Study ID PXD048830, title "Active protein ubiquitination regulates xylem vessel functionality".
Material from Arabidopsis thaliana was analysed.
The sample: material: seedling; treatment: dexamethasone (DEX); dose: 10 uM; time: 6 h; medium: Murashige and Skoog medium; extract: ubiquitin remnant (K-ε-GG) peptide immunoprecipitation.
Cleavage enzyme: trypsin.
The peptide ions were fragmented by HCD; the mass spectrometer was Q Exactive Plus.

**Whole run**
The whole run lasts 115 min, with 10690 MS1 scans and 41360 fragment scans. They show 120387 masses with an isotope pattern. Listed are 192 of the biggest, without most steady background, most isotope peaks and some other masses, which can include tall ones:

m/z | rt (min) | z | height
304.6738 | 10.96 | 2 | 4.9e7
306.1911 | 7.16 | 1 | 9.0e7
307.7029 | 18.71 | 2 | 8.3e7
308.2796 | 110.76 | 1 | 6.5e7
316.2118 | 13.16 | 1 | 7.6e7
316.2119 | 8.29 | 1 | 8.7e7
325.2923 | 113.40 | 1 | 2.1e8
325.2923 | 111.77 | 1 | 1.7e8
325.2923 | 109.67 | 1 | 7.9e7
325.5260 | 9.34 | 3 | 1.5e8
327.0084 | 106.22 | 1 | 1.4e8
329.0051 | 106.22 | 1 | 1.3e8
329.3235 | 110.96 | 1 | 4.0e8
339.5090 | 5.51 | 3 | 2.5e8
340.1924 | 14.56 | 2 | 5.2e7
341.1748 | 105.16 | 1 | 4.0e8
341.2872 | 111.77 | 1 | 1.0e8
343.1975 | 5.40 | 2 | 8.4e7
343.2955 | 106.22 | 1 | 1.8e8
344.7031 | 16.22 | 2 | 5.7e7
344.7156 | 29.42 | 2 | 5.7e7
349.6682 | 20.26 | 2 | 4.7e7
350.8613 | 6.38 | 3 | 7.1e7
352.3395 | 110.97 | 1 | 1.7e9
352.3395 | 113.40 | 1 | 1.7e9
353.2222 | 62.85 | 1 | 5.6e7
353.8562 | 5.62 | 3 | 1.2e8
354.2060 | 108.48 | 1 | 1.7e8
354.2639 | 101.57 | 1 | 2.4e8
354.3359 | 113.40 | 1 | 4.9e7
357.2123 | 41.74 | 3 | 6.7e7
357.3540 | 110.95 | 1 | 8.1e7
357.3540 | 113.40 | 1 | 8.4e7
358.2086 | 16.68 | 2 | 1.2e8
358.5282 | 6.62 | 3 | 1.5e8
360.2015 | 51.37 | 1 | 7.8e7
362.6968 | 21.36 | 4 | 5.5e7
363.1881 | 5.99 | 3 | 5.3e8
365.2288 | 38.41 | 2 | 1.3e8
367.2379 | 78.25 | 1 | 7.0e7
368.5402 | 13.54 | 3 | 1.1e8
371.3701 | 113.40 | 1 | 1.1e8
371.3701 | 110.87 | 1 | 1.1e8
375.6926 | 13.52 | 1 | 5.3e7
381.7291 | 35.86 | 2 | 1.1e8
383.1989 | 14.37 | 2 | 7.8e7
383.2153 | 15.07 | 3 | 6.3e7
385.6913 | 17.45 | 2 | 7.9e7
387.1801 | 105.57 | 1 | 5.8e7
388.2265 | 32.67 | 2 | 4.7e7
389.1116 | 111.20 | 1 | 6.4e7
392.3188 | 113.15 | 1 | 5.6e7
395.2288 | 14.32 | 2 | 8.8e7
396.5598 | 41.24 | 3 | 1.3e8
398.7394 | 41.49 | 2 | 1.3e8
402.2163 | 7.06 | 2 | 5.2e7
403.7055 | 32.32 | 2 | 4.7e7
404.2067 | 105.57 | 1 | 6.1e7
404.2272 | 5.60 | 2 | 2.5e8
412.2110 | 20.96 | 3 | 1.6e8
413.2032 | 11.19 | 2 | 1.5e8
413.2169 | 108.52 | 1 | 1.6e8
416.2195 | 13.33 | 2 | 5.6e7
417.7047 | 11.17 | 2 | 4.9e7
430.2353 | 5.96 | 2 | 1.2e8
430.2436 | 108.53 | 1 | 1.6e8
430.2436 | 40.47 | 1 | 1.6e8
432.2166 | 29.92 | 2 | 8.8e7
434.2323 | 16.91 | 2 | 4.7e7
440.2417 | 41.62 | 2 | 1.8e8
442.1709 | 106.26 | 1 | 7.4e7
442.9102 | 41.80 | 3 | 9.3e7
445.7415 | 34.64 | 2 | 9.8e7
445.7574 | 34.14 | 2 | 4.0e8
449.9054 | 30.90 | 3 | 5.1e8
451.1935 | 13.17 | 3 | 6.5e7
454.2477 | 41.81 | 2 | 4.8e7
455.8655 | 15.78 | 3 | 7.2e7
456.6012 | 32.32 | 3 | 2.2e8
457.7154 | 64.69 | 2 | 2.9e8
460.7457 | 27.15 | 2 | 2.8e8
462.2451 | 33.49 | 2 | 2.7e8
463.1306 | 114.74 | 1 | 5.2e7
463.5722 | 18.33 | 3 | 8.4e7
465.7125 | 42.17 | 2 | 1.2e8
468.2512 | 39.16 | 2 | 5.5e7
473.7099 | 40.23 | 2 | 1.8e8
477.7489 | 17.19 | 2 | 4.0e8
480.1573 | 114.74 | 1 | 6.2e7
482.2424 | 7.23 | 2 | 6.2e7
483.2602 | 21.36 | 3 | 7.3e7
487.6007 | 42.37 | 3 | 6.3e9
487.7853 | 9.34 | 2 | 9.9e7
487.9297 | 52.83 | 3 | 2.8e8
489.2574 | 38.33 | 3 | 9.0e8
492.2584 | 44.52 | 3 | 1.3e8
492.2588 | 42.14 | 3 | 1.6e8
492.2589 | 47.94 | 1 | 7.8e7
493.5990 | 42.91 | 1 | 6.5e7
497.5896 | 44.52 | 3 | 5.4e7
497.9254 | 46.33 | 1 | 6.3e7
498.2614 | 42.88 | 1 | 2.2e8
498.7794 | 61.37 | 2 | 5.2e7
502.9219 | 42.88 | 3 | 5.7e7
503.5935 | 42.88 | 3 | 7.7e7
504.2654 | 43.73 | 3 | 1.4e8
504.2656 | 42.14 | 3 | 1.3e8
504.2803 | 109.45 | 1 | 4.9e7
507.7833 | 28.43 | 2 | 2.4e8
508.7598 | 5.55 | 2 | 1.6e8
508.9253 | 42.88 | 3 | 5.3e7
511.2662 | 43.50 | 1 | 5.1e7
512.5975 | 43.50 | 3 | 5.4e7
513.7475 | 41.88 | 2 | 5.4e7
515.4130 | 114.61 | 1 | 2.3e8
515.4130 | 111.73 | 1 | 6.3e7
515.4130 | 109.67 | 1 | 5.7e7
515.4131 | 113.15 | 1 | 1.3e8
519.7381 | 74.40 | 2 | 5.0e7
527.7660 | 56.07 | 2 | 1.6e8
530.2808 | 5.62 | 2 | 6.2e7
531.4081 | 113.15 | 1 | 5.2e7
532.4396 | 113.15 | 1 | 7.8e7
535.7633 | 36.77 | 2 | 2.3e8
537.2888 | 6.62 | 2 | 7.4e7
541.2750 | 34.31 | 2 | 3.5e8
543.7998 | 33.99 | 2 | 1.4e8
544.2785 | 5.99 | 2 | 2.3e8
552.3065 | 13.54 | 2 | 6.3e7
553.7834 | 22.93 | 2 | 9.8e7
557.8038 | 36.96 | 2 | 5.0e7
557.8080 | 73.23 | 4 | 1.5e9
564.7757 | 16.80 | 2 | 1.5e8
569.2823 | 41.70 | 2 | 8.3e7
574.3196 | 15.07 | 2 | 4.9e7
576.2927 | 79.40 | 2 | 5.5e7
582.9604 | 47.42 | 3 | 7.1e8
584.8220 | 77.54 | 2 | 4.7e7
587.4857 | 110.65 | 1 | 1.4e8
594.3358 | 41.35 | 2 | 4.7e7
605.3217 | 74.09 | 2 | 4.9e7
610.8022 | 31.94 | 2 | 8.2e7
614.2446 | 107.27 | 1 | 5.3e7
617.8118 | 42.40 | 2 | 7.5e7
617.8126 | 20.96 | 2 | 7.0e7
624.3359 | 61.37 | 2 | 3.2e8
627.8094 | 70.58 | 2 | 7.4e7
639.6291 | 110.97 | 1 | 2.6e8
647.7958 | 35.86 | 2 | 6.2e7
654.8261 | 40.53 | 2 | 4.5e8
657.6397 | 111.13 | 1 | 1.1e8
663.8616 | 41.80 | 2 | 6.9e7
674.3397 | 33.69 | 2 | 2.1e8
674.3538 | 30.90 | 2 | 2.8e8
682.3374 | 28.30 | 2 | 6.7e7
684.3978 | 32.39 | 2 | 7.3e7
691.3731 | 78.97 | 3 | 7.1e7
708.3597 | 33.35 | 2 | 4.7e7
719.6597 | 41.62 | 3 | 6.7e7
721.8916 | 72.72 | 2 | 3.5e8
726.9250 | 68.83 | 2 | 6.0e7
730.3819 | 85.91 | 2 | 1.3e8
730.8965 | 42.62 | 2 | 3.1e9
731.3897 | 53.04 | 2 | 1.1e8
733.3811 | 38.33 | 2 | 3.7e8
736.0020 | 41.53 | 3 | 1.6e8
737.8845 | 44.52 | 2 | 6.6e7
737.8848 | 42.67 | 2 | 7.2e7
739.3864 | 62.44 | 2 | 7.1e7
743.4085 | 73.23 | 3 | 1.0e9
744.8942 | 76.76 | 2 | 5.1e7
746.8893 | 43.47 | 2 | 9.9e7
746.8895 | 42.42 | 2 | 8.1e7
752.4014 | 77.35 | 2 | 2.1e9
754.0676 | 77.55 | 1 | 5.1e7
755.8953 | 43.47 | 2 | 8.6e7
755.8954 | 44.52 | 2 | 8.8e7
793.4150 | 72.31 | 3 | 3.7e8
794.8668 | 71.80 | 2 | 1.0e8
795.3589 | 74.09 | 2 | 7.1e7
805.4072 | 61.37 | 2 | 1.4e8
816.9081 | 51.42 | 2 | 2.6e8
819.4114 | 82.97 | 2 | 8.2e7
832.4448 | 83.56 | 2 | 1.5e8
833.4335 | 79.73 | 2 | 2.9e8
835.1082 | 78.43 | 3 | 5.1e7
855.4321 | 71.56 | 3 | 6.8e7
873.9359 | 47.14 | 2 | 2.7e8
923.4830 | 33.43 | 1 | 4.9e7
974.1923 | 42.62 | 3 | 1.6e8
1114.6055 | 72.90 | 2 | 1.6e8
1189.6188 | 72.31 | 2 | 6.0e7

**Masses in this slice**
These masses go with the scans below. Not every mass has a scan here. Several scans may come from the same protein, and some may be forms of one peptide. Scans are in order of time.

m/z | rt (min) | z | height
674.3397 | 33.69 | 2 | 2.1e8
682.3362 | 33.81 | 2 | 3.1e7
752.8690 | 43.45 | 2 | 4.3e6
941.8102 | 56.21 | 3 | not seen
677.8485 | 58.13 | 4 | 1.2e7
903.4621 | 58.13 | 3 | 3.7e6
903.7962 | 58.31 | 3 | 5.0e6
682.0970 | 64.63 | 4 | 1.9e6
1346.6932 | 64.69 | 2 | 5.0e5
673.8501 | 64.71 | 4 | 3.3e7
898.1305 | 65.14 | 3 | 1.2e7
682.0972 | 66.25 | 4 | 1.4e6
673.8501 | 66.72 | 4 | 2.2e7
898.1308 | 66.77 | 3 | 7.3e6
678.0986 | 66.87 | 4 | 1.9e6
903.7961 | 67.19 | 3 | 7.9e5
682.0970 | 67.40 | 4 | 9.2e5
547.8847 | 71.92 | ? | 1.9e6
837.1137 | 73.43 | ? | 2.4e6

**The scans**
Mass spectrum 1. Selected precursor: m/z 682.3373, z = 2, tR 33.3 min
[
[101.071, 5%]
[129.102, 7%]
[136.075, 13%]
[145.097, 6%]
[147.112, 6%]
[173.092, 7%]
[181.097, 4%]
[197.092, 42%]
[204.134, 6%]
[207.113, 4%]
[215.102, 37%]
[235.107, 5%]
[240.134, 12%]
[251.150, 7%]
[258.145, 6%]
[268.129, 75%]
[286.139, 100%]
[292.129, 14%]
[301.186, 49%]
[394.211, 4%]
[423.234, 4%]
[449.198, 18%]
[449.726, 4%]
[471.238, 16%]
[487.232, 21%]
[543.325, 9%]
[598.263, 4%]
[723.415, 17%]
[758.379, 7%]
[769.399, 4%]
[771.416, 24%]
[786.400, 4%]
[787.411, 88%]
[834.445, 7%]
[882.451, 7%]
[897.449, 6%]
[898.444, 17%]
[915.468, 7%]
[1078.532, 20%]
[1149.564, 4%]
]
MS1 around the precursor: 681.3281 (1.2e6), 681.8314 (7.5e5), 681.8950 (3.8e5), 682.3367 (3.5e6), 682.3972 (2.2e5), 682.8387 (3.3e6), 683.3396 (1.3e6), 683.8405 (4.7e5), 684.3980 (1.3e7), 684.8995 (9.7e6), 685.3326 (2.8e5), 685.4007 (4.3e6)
Proposed peptide: [+42.0106]-ATAYQPM[+15.9949]K[+114.0429]PGK, confident, 99%
Assignments:
- 101.071: imm Q
- 129.102: y1-H2O+
- 136.075: imm Y
- 145.097: TA-CO internal
- 147.112: y1+
- 173.092: TA internal
- 197.092: b2-H2O+
- 204.134: y2+
- 207.113: AY-CO internal
- 215.102: b2+
- 235.107: AY internal
- 258.145: a3+
- 268.129: b3-H2O+
- 286.139: b3+
- 292.129: YQ internal
- 301.186: y3+
- 394.211: y6++
- 449.198: b4+
- 449.726: y7-NH3++
- 487.232: PM[+15.9949]K[+114.0429] internal
- 543.325: y4+
- 723.415: y6-CH4SO+
- 787.411: y6+
- 898.444: y7-NH3+
- 915.468: y7+
- 1078.532: y8+
- 1149.564: y9+

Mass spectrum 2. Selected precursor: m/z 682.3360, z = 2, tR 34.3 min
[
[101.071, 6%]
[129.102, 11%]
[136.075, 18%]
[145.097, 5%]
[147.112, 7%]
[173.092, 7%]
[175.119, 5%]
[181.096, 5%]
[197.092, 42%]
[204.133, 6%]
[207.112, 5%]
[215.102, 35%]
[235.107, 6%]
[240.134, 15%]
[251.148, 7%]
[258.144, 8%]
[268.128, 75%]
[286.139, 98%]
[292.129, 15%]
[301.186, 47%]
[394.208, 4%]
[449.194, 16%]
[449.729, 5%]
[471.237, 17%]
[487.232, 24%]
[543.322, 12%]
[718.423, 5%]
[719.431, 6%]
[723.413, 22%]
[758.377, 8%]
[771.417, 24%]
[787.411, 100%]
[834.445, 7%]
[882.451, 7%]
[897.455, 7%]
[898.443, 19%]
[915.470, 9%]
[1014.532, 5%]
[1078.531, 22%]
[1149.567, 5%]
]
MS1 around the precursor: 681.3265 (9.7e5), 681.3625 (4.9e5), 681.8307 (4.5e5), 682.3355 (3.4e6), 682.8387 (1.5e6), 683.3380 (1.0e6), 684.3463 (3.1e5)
Same precursor as scan 1. The peaks in common include that scan's y2+, y3+, y4+, y6+, y6++, y7+, y8+ and y9+.
Proposed peptide: [+42.0106]-ATAYQPM[+15.9949]K[+114.0429]PGK, confident, 99%
Assignments:
- 101.071: imm Q
- 129.102: y1-H2O+
- 136.075: imm Y
- 145.097: TA-CO internal
- 147.112: y1+
- 173.092: TA internal
- 197.092: b2-H2O+
- 204.133: y2+
- 207.112: AY-CO internal
- 215.102: b2+
- 235.107: AY internal
- 258.144: a3+
- 268.128: b3-H2O+
- 286.139: b3+
- 292.129: YQ internal
- 301.186: y3+
- 394.208: y6++
- 449.729: y7-NH3++
- 487.232: PM[+15.9949]K[+114.0429] internal
- 543.322: y4+
- 723.413: y6-CH4SO+
- 787.411: y6+
- 898.443: y7-NH3+
- 915.470: y7+
- 1014.532: y8-CH4SO+
- 1078.531: y8+
- 1149.567: y9+

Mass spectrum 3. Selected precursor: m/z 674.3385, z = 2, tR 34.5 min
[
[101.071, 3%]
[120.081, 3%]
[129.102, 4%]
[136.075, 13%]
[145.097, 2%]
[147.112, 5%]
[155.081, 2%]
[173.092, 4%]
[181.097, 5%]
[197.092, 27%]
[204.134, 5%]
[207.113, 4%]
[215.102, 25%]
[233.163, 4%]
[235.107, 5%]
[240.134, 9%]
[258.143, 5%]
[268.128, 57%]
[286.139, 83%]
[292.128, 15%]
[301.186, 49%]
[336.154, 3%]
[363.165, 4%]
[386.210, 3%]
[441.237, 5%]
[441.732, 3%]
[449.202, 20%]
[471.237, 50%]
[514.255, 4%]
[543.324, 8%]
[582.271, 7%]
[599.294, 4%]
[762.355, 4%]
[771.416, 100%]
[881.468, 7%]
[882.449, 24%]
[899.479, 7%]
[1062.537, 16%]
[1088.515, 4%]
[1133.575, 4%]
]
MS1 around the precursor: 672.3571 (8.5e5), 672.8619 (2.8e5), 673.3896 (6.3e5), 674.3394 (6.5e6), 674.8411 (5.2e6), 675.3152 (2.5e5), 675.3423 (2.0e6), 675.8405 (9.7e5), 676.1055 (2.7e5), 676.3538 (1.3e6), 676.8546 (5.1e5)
Compared with scan 2, this peptide measures about 16.00 Da lighter. The peaks in common include scan 2's b2+, b3+, y1+, y2+, y3+ and y4+. Moved by the same mass, divided by the ion's charge: that scan's y6+ to 771.416, y6++ to 386.210, y7+ to 899.479, y8+ to 1062.537, y9+ to 1133.575.
Proposed peptide: [+42.0106]-ATAYQPMK[+114.0429]PGK, confident, 99%
Assignments:
- 101.071: imm Q
- 129.102: y1-H2O+
- 136.075: imm Y
- 145.097: TA-CO internal
- 147.112: y1+
- 155.081: PG internal
- 173.092: TA internal
- 197.092: b2-H2O+
- 204.134: y2+
- 207.113: AY-CO internal
- 215.102: b2+
- 235.107: AY internal
- 258.143: a3+
- 268.128: b3-H2O+
- 286.139: b3+
- 292.128: YQ internal
- 301.186: y3+
- 336.154: TAY internal
- 363.165: AYQ internal
- 386.210: y6++
- 441.732: y7-NH3++
- 449.202: b4+
- 471.237: PMK[+114.0429] internal
- 543.324: y4+
- 599.294: QPMK[+114.0429] internal
- 771.416: y6+
- 882.449: y7-NH3+
- 899.479: y7+
- 1062.537: y8+
- 1133.575: y9+

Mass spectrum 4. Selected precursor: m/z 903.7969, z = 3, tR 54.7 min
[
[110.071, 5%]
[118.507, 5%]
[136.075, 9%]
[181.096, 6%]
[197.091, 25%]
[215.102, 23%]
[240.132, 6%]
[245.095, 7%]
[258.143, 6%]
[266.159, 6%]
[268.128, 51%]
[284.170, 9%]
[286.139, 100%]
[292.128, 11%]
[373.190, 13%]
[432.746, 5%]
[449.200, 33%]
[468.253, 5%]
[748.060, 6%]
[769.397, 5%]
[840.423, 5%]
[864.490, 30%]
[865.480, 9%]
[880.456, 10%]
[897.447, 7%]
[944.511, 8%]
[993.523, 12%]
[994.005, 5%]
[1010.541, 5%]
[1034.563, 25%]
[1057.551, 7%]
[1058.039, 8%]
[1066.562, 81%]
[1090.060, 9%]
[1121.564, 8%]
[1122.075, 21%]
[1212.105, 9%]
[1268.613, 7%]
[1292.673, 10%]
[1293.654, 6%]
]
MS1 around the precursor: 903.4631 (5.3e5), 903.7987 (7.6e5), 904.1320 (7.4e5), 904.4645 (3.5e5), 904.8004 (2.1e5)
Proposed peptide: [+42.0106]-MATAYQPMKPGKAGLEEPLEQIHK, tentative, 60%
Assignments:
- 110.071: imm H
- 136.075: imm Y
- 245.095: b2+
- 266.159: y2-H2O+
- 284.170: y2+
- 432.746: y7++
- 864.490: y7+
- 944.511: y17-NH3++
- 993.523: y8+
- 1292.673: y11+

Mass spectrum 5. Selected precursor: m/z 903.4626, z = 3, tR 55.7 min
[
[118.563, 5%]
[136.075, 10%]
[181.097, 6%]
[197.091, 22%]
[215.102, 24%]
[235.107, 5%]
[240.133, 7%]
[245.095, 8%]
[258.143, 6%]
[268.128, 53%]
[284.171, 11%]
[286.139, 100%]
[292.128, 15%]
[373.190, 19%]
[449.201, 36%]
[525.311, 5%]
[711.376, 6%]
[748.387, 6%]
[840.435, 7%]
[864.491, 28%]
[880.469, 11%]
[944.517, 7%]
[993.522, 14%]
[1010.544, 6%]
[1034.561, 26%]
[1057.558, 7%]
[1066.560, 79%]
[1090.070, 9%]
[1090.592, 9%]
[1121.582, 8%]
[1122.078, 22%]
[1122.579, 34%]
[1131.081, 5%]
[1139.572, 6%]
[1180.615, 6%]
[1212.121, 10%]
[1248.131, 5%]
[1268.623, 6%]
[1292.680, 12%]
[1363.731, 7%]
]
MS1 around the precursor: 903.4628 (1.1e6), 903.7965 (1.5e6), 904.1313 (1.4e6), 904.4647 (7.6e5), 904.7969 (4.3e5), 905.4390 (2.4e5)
Compared with scan 1, the neutral mass is about 1344.71 Da heavier. Recurring here: scan 1's b2+, b3+ and b4+. Moved by the same mass, divided by the ion's charge: scan 1's y6++ to 1066.560 (y18++ here).
Proposed peptide: [+42.0106]-ATAYQPM[+15.9949]KPGK[+114.0429]AGLEEPLEQIHK, fairly confident, 90% / [+42.0106]-ATAYQPM[+15.9949]K[+114.0429]PGKAGLEEPLEQIHK, doubtful, 5%
The fragments leave the site open.
Assignments (top candidate):
- 136.075: imm Y
- 197.091: b2-H2O+
- 215.102: b2+
- 235.107: AY internal
- 245.095: PM[+15.9949] internal
- 258.143: a3+
- 268.128: b3-H2O+
- 284.171: y2+
- 286.139: b3+
- 292.128: YQ internal
- 373.190: PM[+15.9949]K internal
- 449.201: b4+
- 525.311: y4+
- 864.491: y7+
- 880.469: y15++
- 944.517: y16++
- 1034.561: y18-CH4SO++
- 1057.558: y18-H2O++
- 1066.560: y18++
- 1121.582: y19-H2O++
- 1122.078: y19-NH3++
- 1122.579: y9+
- 1212.121: y20++
- 1292.680: y11+

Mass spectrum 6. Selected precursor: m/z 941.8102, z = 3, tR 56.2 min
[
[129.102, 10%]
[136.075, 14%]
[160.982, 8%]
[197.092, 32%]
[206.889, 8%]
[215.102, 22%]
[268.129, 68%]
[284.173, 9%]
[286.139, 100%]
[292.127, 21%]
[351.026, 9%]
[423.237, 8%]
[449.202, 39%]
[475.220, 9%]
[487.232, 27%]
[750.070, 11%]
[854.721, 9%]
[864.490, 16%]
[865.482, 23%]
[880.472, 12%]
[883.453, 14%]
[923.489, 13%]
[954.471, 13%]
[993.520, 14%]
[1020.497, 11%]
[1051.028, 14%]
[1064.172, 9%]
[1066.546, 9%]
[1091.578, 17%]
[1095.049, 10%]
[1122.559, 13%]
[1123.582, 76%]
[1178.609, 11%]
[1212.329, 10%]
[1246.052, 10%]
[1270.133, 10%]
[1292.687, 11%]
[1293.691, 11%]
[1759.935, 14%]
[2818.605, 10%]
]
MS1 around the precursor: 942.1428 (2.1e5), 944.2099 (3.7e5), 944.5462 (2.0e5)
Relative to scan 5, the neutral mass is about 115.04 Da heavier. Recurring here: that scan's y2+, y7+, y11+ and y15++.
Proposed peptide: [+42.0106]-MATAYQPMKPGK[+114.0429]AGLEEPLEQIHK, fairly confident, 90%
Assignments:
- 129.102: y1-H2O+
- 136.075: imm Y
- 284.173: y2+
- 864.490: y7+
- 880.472: y15++
- 1020.497: b18-NH3++
- 1292.687: y11+
- 1293.691: y11+ M+1
- 1759.935: y15+

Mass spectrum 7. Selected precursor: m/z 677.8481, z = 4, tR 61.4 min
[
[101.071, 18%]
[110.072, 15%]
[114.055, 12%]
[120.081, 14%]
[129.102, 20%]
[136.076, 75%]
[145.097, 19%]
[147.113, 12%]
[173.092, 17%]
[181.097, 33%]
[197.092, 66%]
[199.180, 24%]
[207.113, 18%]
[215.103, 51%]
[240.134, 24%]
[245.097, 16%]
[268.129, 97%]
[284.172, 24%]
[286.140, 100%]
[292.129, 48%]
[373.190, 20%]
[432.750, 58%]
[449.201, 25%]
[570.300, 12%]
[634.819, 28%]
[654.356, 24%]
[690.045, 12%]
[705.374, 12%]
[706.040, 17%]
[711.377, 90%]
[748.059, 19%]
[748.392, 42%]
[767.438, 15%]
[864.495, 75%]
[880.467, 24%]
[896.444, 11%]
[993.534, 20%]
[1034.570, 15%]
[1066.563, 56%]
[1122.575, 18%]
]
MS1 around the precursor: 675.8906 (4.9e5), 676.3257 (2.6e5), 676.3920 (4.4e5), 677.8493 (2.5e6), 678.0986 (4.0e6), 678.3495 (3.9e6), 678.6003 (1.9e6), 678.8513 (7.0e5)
Same neutral mass as scan 5, in a different charge state, but 6 min later. The peaks in common include scan 5's b2+, b3+, b4+, y2+, y7+, y9+, y15++ and y18++.
Proposed peptide: [+42.0106]-ATAYQPM[+15.9949]KPGK[+114.0429]AGLEEPLEQIHK, fairly confident, 90% / [+42.0106]-ATAYQPM[+15.9949]K[+114.0429]PGKAGLEEPLEQIHK, doubtful, 5%
The fragments leave the site open.
Assignments (top candidate):
- 101.071: imm Q
- 110.072: imm H
- 114.055: b1+
- 129.102: y1-H2O+
- 136.076: imm Y
- 145.097: TA-CO internal
- 147.113: y1+
- 173.092: TA internal
- 197.092: b2-H2O+
- 215.103: b2+
- 245.097: PM[+15.9949] internal
- 268.129: b3-H2O+
- 284.172: y2+
- 286.140: b3+
- 292.129: YQ internal
- 373.190: PM[+15.9949]K internal
- 432.750: y7++
- 449.201: b4+
- 654.356: y5+
- 711.377: y18+++
- 767.438: y6+
- 864.495: y7+
- 880.467: y15++
- 993.534: y8+
- 1066.563: y18++
- 1122.575: y9+

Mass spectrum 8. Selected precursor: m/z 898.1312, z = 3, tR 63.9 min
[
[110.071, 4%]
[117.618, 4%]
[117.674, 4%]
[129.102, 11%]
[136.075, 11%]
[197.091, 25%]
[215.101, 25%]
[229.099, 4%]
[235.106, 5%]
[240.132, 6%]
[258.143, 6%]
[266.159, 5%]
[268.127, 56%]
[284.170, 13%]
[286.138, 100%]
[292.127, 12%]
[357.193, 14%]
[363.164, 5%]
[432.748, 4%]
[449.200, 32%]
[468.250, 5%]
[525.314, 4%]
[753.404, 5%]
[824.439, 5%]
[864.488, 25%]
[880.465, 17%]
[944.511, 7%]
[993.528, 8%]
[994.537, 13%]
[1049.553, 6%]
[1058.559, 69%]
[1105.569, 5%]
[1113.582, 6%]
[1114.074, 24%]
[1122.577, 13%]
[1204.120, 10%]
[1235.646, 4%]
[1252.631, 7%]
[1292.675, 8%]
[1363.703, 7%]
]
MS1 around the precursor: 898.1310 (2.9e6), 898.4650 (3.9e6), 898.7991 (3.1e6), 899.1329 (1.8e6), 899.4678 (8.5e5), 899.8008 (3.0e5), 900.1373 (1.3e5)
Relative to scan 7, this peptide measures about 15.99 Da lighter. Recurring here: that scan's b3+, b4+, y2+, y7+, y7++, y8+, y9+ and y15++. Moved by the same mass, divided by the ion's charge: that scan's y18++ to 1058.559.
Proposed peptide: [+42.0106]-ATAYQPMKPGK[+114.0429]AGLEEPLEQIHK, fairly confident, 95%
Assignments:
- 110.071: imm H
- 129.102: y1-H2O+
- 136.075: imm Y
- 197.091: b2-H2O+
- 215.101: b2+
- 229.099: PM internal
- 235.106: AY internal
- 258.143: a3+
- 266.159: y2-H2O+
- 268.127: b3-H2O+
- 284.170: y2+
- 286.138: b3+
- 292.127: YQ internal
- 357.193: PMK internal
- 363.164: AYQ internal
- 432.748: y7++
- 449.200: b4+
- 468.250: PGK[+114.0429]A internal
- 525.314: y4+
- 753.404: PMKPGK[+114.0429] internal
- 864.488: y7+
- 880.465: y15++
- 944.511: y16++
- 993.528: y8+
- 1049.553: y18-H2O++
- 1058.559: y18++
- 1113.582: y19-H2O++
- 1114.074: y19-NH3++
- 1122.577: y9+
- 1204.120: y20++
- 1235.646: y10+
- 1292.675: y11+
- 1363.703: y12+

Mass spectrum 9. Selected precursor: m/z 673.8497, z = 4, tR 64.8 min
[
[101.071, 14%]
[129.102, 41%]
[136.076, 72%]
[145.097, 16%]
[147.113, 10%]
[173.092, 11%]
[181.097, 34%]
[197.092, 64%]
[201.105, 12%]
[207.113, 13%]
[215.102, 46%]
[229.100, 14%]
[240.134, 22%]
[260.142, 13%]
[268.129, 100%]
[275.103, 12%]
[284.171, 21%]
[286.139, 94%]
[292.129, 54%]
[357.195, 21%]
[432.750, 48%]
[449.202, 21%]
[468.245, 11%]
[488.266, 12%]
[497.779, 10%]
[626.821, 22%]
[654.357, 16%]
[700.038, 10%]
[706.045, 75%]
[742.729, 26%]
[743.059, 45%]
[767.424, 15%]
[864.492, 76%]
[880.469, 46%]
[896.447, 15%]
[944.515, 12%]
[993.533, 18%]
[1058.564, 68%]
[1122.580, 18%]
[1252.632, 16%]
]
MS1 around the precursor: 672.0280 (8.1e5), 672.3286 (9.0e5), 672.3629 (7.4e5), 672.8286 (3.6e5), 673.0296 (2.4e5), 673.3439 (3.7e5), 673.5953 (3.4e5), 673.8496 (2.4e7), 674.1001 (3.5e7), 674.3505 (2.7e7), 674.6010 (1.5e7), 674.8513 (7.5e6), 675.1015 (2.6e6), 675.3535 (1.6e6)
Same neutral mass as scan 8, at another charge. Recurring here: that scan's y2+, y7+, y7++, y8+, y9+, y15++, y16++ and y18++.
Proposed peptide: [+42.0106]-ATAYQPMKPGK[+114.0429]AGLEEPLEQIHK, fairly confident, 90% / [+42.0106]-ATAYQPMK[+114.0429]PGKAGLEEPLEQIHK, doubtful, 5%
The fragments leave the site open.
Assignments (top candidate):
- 101.071: imm Q
- 129.102: y1-H2O+
- 136.076: imm Y
- 145.097: TA-CO internal
- 147.113: y1+
- 173.092: TA internal
- 197.092: b2-H2O+
- 201.105: PM-CO internal
- 215.102: b2+
- 229.100: PM internal
- 260.142: MK internal
- 268.129: b3-H2O+
- 284.171: y2+
- 286.139: b3+
- 292.129: YQ internal
- 357.195: PMK internal
- 432.750: y7++
- 449.202: b4+
- 468.245: PLEQ internal
- 488.266: y8-H2O++
- 654.357: y5+
- 706.045: y18+++
- 864.492: y7+
- 880.469: y15++
- 944.515: y16++
- 993.533: y8+
- 1058.564: y18++
- 1122.580: y9+

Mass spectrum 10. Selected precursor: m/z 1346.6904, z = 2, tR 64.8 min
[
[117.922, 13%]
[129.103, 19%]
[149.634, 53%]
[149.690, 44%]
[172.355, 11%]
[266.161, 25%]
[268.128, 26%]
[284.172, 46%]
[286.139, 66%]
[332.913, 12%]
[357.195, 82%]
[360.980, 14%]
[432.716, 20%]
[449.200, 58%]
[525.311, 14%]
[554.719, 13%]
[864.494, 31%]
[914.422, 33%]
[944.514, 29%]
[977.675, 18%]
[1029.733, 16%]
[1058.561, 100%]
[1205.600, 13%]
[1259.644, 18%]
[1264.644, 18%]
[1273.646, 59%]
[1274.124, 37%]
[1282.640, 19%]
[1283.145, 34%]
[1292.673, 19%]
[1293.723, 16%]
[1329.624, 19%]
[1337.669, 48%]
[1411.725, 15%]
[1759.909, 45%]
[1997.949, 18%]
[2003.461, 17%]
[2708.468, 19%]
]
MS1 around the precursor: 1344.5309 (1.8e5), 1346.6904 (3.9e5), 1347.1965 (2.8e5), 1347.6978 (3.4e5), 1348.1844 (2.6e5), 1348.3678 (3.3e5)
The same neutral mass as scan 9, in a different charge state and at about the same time. The peaks in common include scan 9's b3+, b4+, y2+, y7+, y16++ and y18++.
Proposed peptide: [+42.0106]-ATAYQPMKPGK[+114.0429]AGLEEPLEQIHK, fairly confident, 90%
Assignments:
- 129.103: y1-H2O+
- 266.161: y2-H2O+
- 268.128: b3-H2O+
- 284.172: y2+
- 286.139: b3+
- 357.195: PMK internal
- 449.200: b4+
- 525.311: y4+
- 864.494: y7+
- 944.514: y16++
- 1058.561: y18++
- 1264.644: b22-H2O++
- 1273.646: b22++
- 1292.673: y11+
- 1337.669: precursor-H2O++
- 1759.909: y15+

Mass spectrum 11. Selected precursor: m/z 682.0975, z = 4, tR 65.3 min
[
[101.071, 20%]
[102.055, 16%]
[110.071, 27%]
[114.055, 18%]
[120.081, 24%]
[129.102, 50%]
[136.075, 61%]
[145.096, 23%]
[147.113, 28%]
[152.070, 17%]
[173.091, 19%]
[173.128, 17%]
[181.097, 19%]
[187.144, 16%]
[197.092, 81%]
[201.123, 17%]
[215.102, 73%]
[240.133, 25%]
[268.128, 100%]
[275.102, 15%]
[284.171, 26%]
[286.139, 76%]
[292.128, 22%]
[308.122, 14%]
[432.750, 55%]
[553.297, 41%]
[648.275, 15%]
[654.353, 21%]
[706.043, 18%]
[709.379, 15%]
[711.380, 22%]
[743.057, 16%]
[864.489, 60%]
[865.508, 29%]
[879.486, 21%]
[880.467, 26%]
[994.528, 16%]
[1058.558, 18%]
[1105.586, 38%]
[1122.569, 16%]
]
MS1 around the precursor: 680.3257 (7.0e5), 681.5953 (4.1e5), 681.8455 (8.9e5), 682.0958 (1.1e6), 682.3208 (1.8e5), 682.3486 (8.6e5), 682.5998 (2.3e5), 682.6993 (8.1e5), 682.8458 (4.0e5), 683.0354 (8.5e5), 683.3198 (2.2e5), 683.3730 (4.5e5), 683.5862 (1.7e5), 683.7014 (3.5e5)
Proposed peptide: [+42.0106]-MATAYQPM[+15.9949]KPGKAGLEEPLEQIHK, doubtful, 30% / [+42.0106]-M[+15.9949]ATAYQPMKPGKAGLEEPLEQIHK, doubtful, 25%
The fragments leave the site open.
Assignments (top candidate):
- 101.071: imm Q
- 102.055: imm E
- 110.071: imm H
- 129.102: y1-H2O+
- 136.075: imm Y
- 147.113: y1+
- 284.171: y2+
- 432.750: y7++
- 654.353: y5+
- 864.489: y7+
- 1122.569: y9+

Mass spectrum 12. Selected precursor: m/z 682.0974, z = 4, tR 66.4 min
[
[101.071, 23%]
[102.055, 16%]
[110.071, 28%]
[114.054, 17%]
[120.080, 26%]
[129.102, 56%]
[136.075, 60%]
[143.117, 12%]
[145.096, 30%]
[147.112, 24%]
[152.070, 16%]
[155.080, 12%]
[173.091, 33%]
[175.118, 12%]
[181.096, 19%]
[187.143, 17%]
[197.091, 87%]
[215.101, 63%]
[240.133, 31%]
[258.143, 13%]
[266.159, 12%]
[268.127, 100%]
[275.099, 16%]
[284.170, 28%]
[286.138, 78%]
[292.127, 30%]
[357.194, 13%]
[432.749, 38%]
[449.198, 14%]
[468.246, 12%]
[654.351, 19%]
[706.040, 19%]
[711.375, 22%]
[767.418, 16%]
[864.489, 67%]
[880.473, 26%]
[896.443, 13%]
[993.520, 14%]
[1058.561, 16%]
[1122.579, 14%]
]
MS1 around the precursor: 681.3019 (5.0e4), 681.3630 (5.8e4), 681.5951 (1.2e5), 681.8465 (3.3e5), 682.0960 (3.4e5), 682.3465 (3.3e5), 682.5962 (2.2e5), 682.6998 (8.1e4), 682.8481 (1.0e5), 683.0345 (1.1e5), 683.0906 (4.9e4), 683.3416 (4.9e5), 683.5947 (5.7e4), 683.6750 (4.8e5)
Proposed peptide: [+42.0106]-MATAYQPM[+15.9949]KPGKAGLEEPLEQIHK, tentative, 45% / [+42.0106]-M[+15.9949]ATAYQPMKPGKAGLEEPLEQIHK, tentative, 45%
The fragments leave the site open.
Assignments (top candidate):
- 101.071: imm Q
- 102.055: imm E
- 110.071: imm H
- 129.102: y1-H2O+
- 136.075: imm Y
- 147.112: y1+
- 266.159: y2-H2O+
- 284.170: y2+
- 432.749: y7++
- 654.351: y5+
- 864.489: y7+
- 993.520: y8+
- 1122.579: y9+

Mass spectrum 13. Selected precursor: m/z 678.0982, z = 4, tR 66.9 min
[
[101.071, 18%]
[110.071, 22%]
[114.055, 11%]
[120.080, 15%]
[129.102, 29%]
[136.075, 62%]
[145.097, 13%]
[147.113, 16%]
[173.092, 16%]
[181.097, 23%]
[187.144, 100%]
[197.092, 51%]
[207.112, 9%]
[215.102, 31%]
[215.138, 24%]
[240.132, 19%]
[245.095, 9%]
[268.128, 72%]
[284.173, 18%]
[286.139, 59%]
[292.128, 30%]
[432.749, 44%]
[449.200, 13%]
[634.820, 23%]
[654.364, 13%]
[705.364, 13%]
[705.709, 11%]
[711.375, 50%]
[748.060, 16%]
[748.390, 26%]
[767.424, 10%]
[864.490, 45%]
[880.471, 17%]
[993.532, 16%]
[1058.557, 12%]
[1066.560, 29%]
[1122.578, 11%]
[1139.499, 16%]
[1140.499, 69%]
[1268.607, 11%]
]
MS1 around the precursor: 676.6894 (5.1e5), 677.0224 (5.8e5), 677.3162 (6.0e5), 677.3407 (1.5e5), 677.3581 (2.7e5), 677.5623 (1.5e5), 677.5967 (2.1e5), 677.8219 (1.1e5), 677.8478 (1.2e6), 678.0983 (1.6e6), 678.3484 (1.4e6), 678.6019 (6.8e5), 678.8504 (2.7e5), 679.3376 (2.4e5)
Compared with scan 8, this peptide measures about 16.99 Da heavier. Shared peaks include that scan's y2+, y7+, y7++, y8+ and y9+.
Proposed peptide: [+42.0106]-MATAYQPMKPGKAGLEEPLEQIHK, fairly confident, 90%
Assignments:
- 101.071: imm Q
- 110.071: imm H
- 129.102: y1-H2O+
- 136.075: imm Y
- 147.113: y1+
- 245.095: b2+
- 284.173: y2+
- 432.749: y7++
- 654.364: y5+
- 864.490: y7+
- 993.532: y8+
- 1122.578: y9+

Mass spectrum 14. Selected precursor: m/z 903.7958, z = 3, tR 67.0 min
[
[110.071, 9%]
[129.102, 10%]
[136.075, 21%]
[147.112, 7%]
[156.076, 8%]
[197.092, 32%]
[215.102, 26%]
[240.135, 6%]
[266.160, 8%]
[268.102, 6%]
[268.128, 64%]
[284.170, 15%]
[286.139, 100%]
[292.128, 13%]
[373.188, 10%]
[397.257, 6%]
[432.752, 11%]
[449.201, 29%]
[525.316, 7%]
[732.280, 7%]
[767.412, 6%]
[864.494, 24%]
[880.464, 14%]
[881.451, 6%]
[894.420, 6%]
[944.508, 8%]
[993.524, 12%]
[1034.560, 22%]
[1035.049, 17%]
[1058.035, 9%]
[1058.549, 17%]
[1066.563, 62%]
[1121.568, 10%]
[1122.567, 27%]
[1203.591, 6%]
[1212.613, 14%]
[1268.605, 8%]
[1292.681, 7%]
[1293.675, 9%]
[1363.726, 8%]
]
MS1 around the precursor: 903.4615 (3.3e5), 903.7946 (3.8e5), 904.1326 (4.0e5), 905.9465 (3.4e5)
The same neutral mass as scan 13, in a different charge state and at about the same time. Recurring here: scan 13's y1+, y2+, y7+, y7++, y8+ and y9+.
Proposed peptide: [+42.0106]-MATAYQPMKPGKAGLEEPLEQIHK, fairly confident, 90%
Assignments:
- 110.071: imm H
- 129.102: y1-H2O+
- 136.075: imm Y
- 147.112: y1+
- 266.160: y2-H2O+
- 284.170: y2+
- 397.257: y3+
- 432.752: y7++
- 525.316: y4+
- 864.494: y7+
- 944.508: y17-NH3++
- 993.524: y8+
- 1122.567: y9+
- 1292.681: y11+
- 1293.675: y11+ M+1
- 1363.726: y12+

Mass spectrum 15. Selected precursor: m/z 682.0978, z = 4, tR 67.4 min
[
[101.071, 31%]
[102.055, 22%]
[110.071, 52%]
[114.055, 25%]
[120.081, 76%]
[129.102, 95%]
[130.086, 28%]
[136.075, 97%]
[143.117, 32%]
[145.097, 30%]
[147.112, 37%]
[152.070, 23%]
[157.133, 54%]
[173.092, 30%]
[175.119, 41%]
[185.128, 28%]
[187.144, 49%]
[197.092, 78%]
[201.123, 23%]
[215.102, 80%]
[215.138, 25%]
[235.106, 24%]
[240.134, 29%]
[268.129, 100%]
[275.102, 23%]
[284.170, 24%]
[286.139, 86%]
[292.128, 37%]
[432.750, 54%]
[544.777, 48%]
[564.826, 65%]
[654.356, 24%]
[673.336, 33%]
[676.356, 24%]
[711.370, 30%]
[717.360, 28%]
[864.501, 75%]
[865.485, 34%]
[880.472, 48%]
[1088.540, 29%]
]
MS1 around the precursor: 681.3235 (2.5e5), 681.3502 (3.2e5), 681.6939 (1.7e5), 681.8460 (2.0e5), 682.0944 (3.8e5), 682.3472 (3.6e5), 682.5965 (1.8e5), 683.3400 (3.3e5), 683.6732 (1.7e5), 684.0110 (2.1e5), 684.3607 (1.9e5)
Proposed peptide: [+42.0106]-MATAYQPM[+15.9949]KPGKAGLEEPLEQIHK, doubtful, 35% / [+42.0106]-M[+15.9949]ATAYQPMKPGKAGLEEPLEQIHK, doubtful, 25%
The fragments leave the site open.
Assignments (top candidate):
- 101.071: imm Q
- 102.055: imm E
- 110.071: imm H
- 129.102: y1-H2O+
- 130.086: y1-NH3+
- 136.075: imm Y
- 147.112: y1+
- 284.170: y2+
- 432.750: y7++
- 654.356: y5+
- 717.360: b13++
- 864.501: y7+

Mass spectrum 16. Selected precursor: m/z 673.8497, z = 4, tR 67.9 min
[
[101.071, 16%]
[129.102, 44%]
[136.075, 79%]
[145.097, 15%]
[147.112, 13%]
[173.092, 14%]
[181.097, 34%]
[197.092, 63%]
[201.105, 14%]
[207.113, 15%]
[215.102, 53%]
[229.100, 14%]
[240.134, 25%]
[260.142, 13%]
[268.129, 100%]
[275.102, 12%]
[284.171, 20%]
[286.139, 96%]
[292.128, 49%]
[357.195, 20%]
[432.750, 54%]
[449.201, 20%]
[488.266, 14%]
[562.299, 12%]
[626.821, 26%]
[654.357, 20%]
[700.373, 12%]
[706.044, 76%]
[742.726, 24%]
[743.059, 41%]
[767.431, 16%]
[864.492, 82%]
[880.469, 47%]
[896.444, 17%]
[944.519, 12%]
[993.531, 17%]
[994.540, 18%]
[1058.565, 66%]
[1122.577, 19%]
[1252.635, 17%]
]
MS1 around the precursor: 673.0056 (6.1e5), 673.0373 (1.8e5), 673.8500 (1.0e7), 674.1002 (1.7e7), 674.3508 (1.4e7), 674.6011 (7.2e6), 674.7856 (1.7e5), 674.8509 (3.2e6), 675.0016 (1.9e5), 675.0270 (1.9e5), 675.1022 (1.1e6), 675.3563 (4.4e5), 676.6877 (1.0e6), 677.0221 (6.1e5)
The same precursor as scan 9, but 3 min later. Shared peaks include scan 9's y7+, y7++, y8+, y9+, y15++, y16++, y18++ and y18+++.
Proposed peptide: [+42.0106]-ATAYQPMKPGK[+114.0429]AGLEEPLEQIHK, fairly confident, 90% / [+42.0106]-ATAYQPMK[+114.0429]PGKAGLEEPLEQIHK, doubtful, 5%
The fragments leave the site open.
Assignments (top candidate):
- 101.071: imm Q
- 129.102: y1-H2O+
- 136.075: imm Y
- 145.097: TA-CO internal
- 147.112: y1+
- 173.092: TA internal
- 197.092: b2-H2O+
- 201.105: PM-CO internal
- 215.102: b2+
- 229.100: PM internal
- 260.142: MK internal
- 268.129: b3-H2O+
- 284.171: y2+
- 286.139: b3+
- 292.128: YQ internal
- 357.195: PMK internal
- 432.750: y7++
- 449.201: b4+
- 488.266: y8-H2O++
- 654.357: y5+
- 706.044: y18+++
- 864.492: y7+
- 880.469: y15++
- 944.519: y16++
- 993.531: y8+
- 994.540: y8+ M+1
- 1058.565: y18++
- 1122.577: y9+

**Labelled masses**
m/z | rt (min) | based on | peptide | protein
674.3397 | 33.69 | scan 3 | [+42.0106]-ATAYQPMK[+114.0429]PGK | RPS20A
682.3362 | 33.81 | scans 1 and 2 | [+42.0106]-ATAYQPM[+15.9949]K[+114.0429]PGK | RPS20A
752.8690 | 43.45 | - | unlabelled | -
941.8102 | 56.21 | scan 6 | [+42.0106]-MATAYQPMKPGK[+114.0429]AGLEEPLEQIHK | RPS20A
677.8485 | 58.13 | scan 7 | [+42.0106]-ATAYQPM[+15.9949]KPGK[+114.0429]AGLEEPLEQIHK (site uncertain) | RPS20A
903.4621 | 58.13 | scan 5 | [+42.0106]-ATAYQPM[+15.9949]KPGK[+114.0429]AGLEEPLEQIHK (site uncertain) | RPS20A
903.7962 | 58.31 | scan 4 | [+42.0106]-MATAYQPMKPGKAGLEEPLEQIHK (uncertain) | RPS20A, if the peptide is right
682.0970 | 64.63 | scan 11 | [+42.0106]-MATAYQPM[+15.9949]KPGKAGLEEPLEQIHK (only a guess) | RPS20A, if the peptide is right
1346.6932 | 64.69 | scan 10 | [+42.0106]-ATAYQPMKPGK[+114.0429]AGLEEPLEQIHK | RPS20A
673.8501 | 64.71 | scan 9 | [+42.0106]-ATAYQPMKPGK[+114.0429]AGLEEPLEQIHK (site uncertain) | RPS20A
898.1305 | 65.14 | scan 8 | [+42.0106]-ATAYQPMKPGK[+114.0429]AGLEEPLEQIHK | RPS20A
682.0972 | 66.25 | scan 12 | [+42.0106]-MATAYQPM[+15.9949]KPGKAGLEEPLEQIHK (site uncertain) | RPS20A
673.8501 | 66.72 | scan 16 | [+42.0106]-ATAYQPMKPGK[+114.0429]AGLEEPLEQIHK (site uncertain) | RPS20A
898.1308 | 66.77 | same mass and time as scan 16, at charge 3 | [+42.0106]-ATAYQPMKPGK[+114.0429]AGLEEPLEQIHK (site uncertain) | RPS20A
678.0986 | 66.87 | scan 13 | [+42.0106]-MATAYQPMKPGKAGLEEPLEQIHK | RPS20A
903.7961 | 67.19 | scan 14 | [+42.0106]-MATAYQPMKPGKAGLEEPLEQIHK | RPS20A
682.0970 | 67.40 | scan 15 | [+42.0106]-MATAYQPM[+15.9949]KPGKAGLEEPLEQIHK (only a guess) | RPS20A, if the peptide is right
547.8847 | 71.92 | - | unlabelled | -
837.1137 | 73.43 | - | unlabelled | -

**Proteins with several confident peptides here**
- Scans 1, 2, 3, 5, 6, 7, 8, 9, 10, 12, 13, 14 and 16: 3 peptides of Small ribosomal subunit protein uS10z/uS10x (RPS20A, P49200). These scans cover residues 1-24 of its 124 residues. Scans 4, 11 and 15 may belong here too.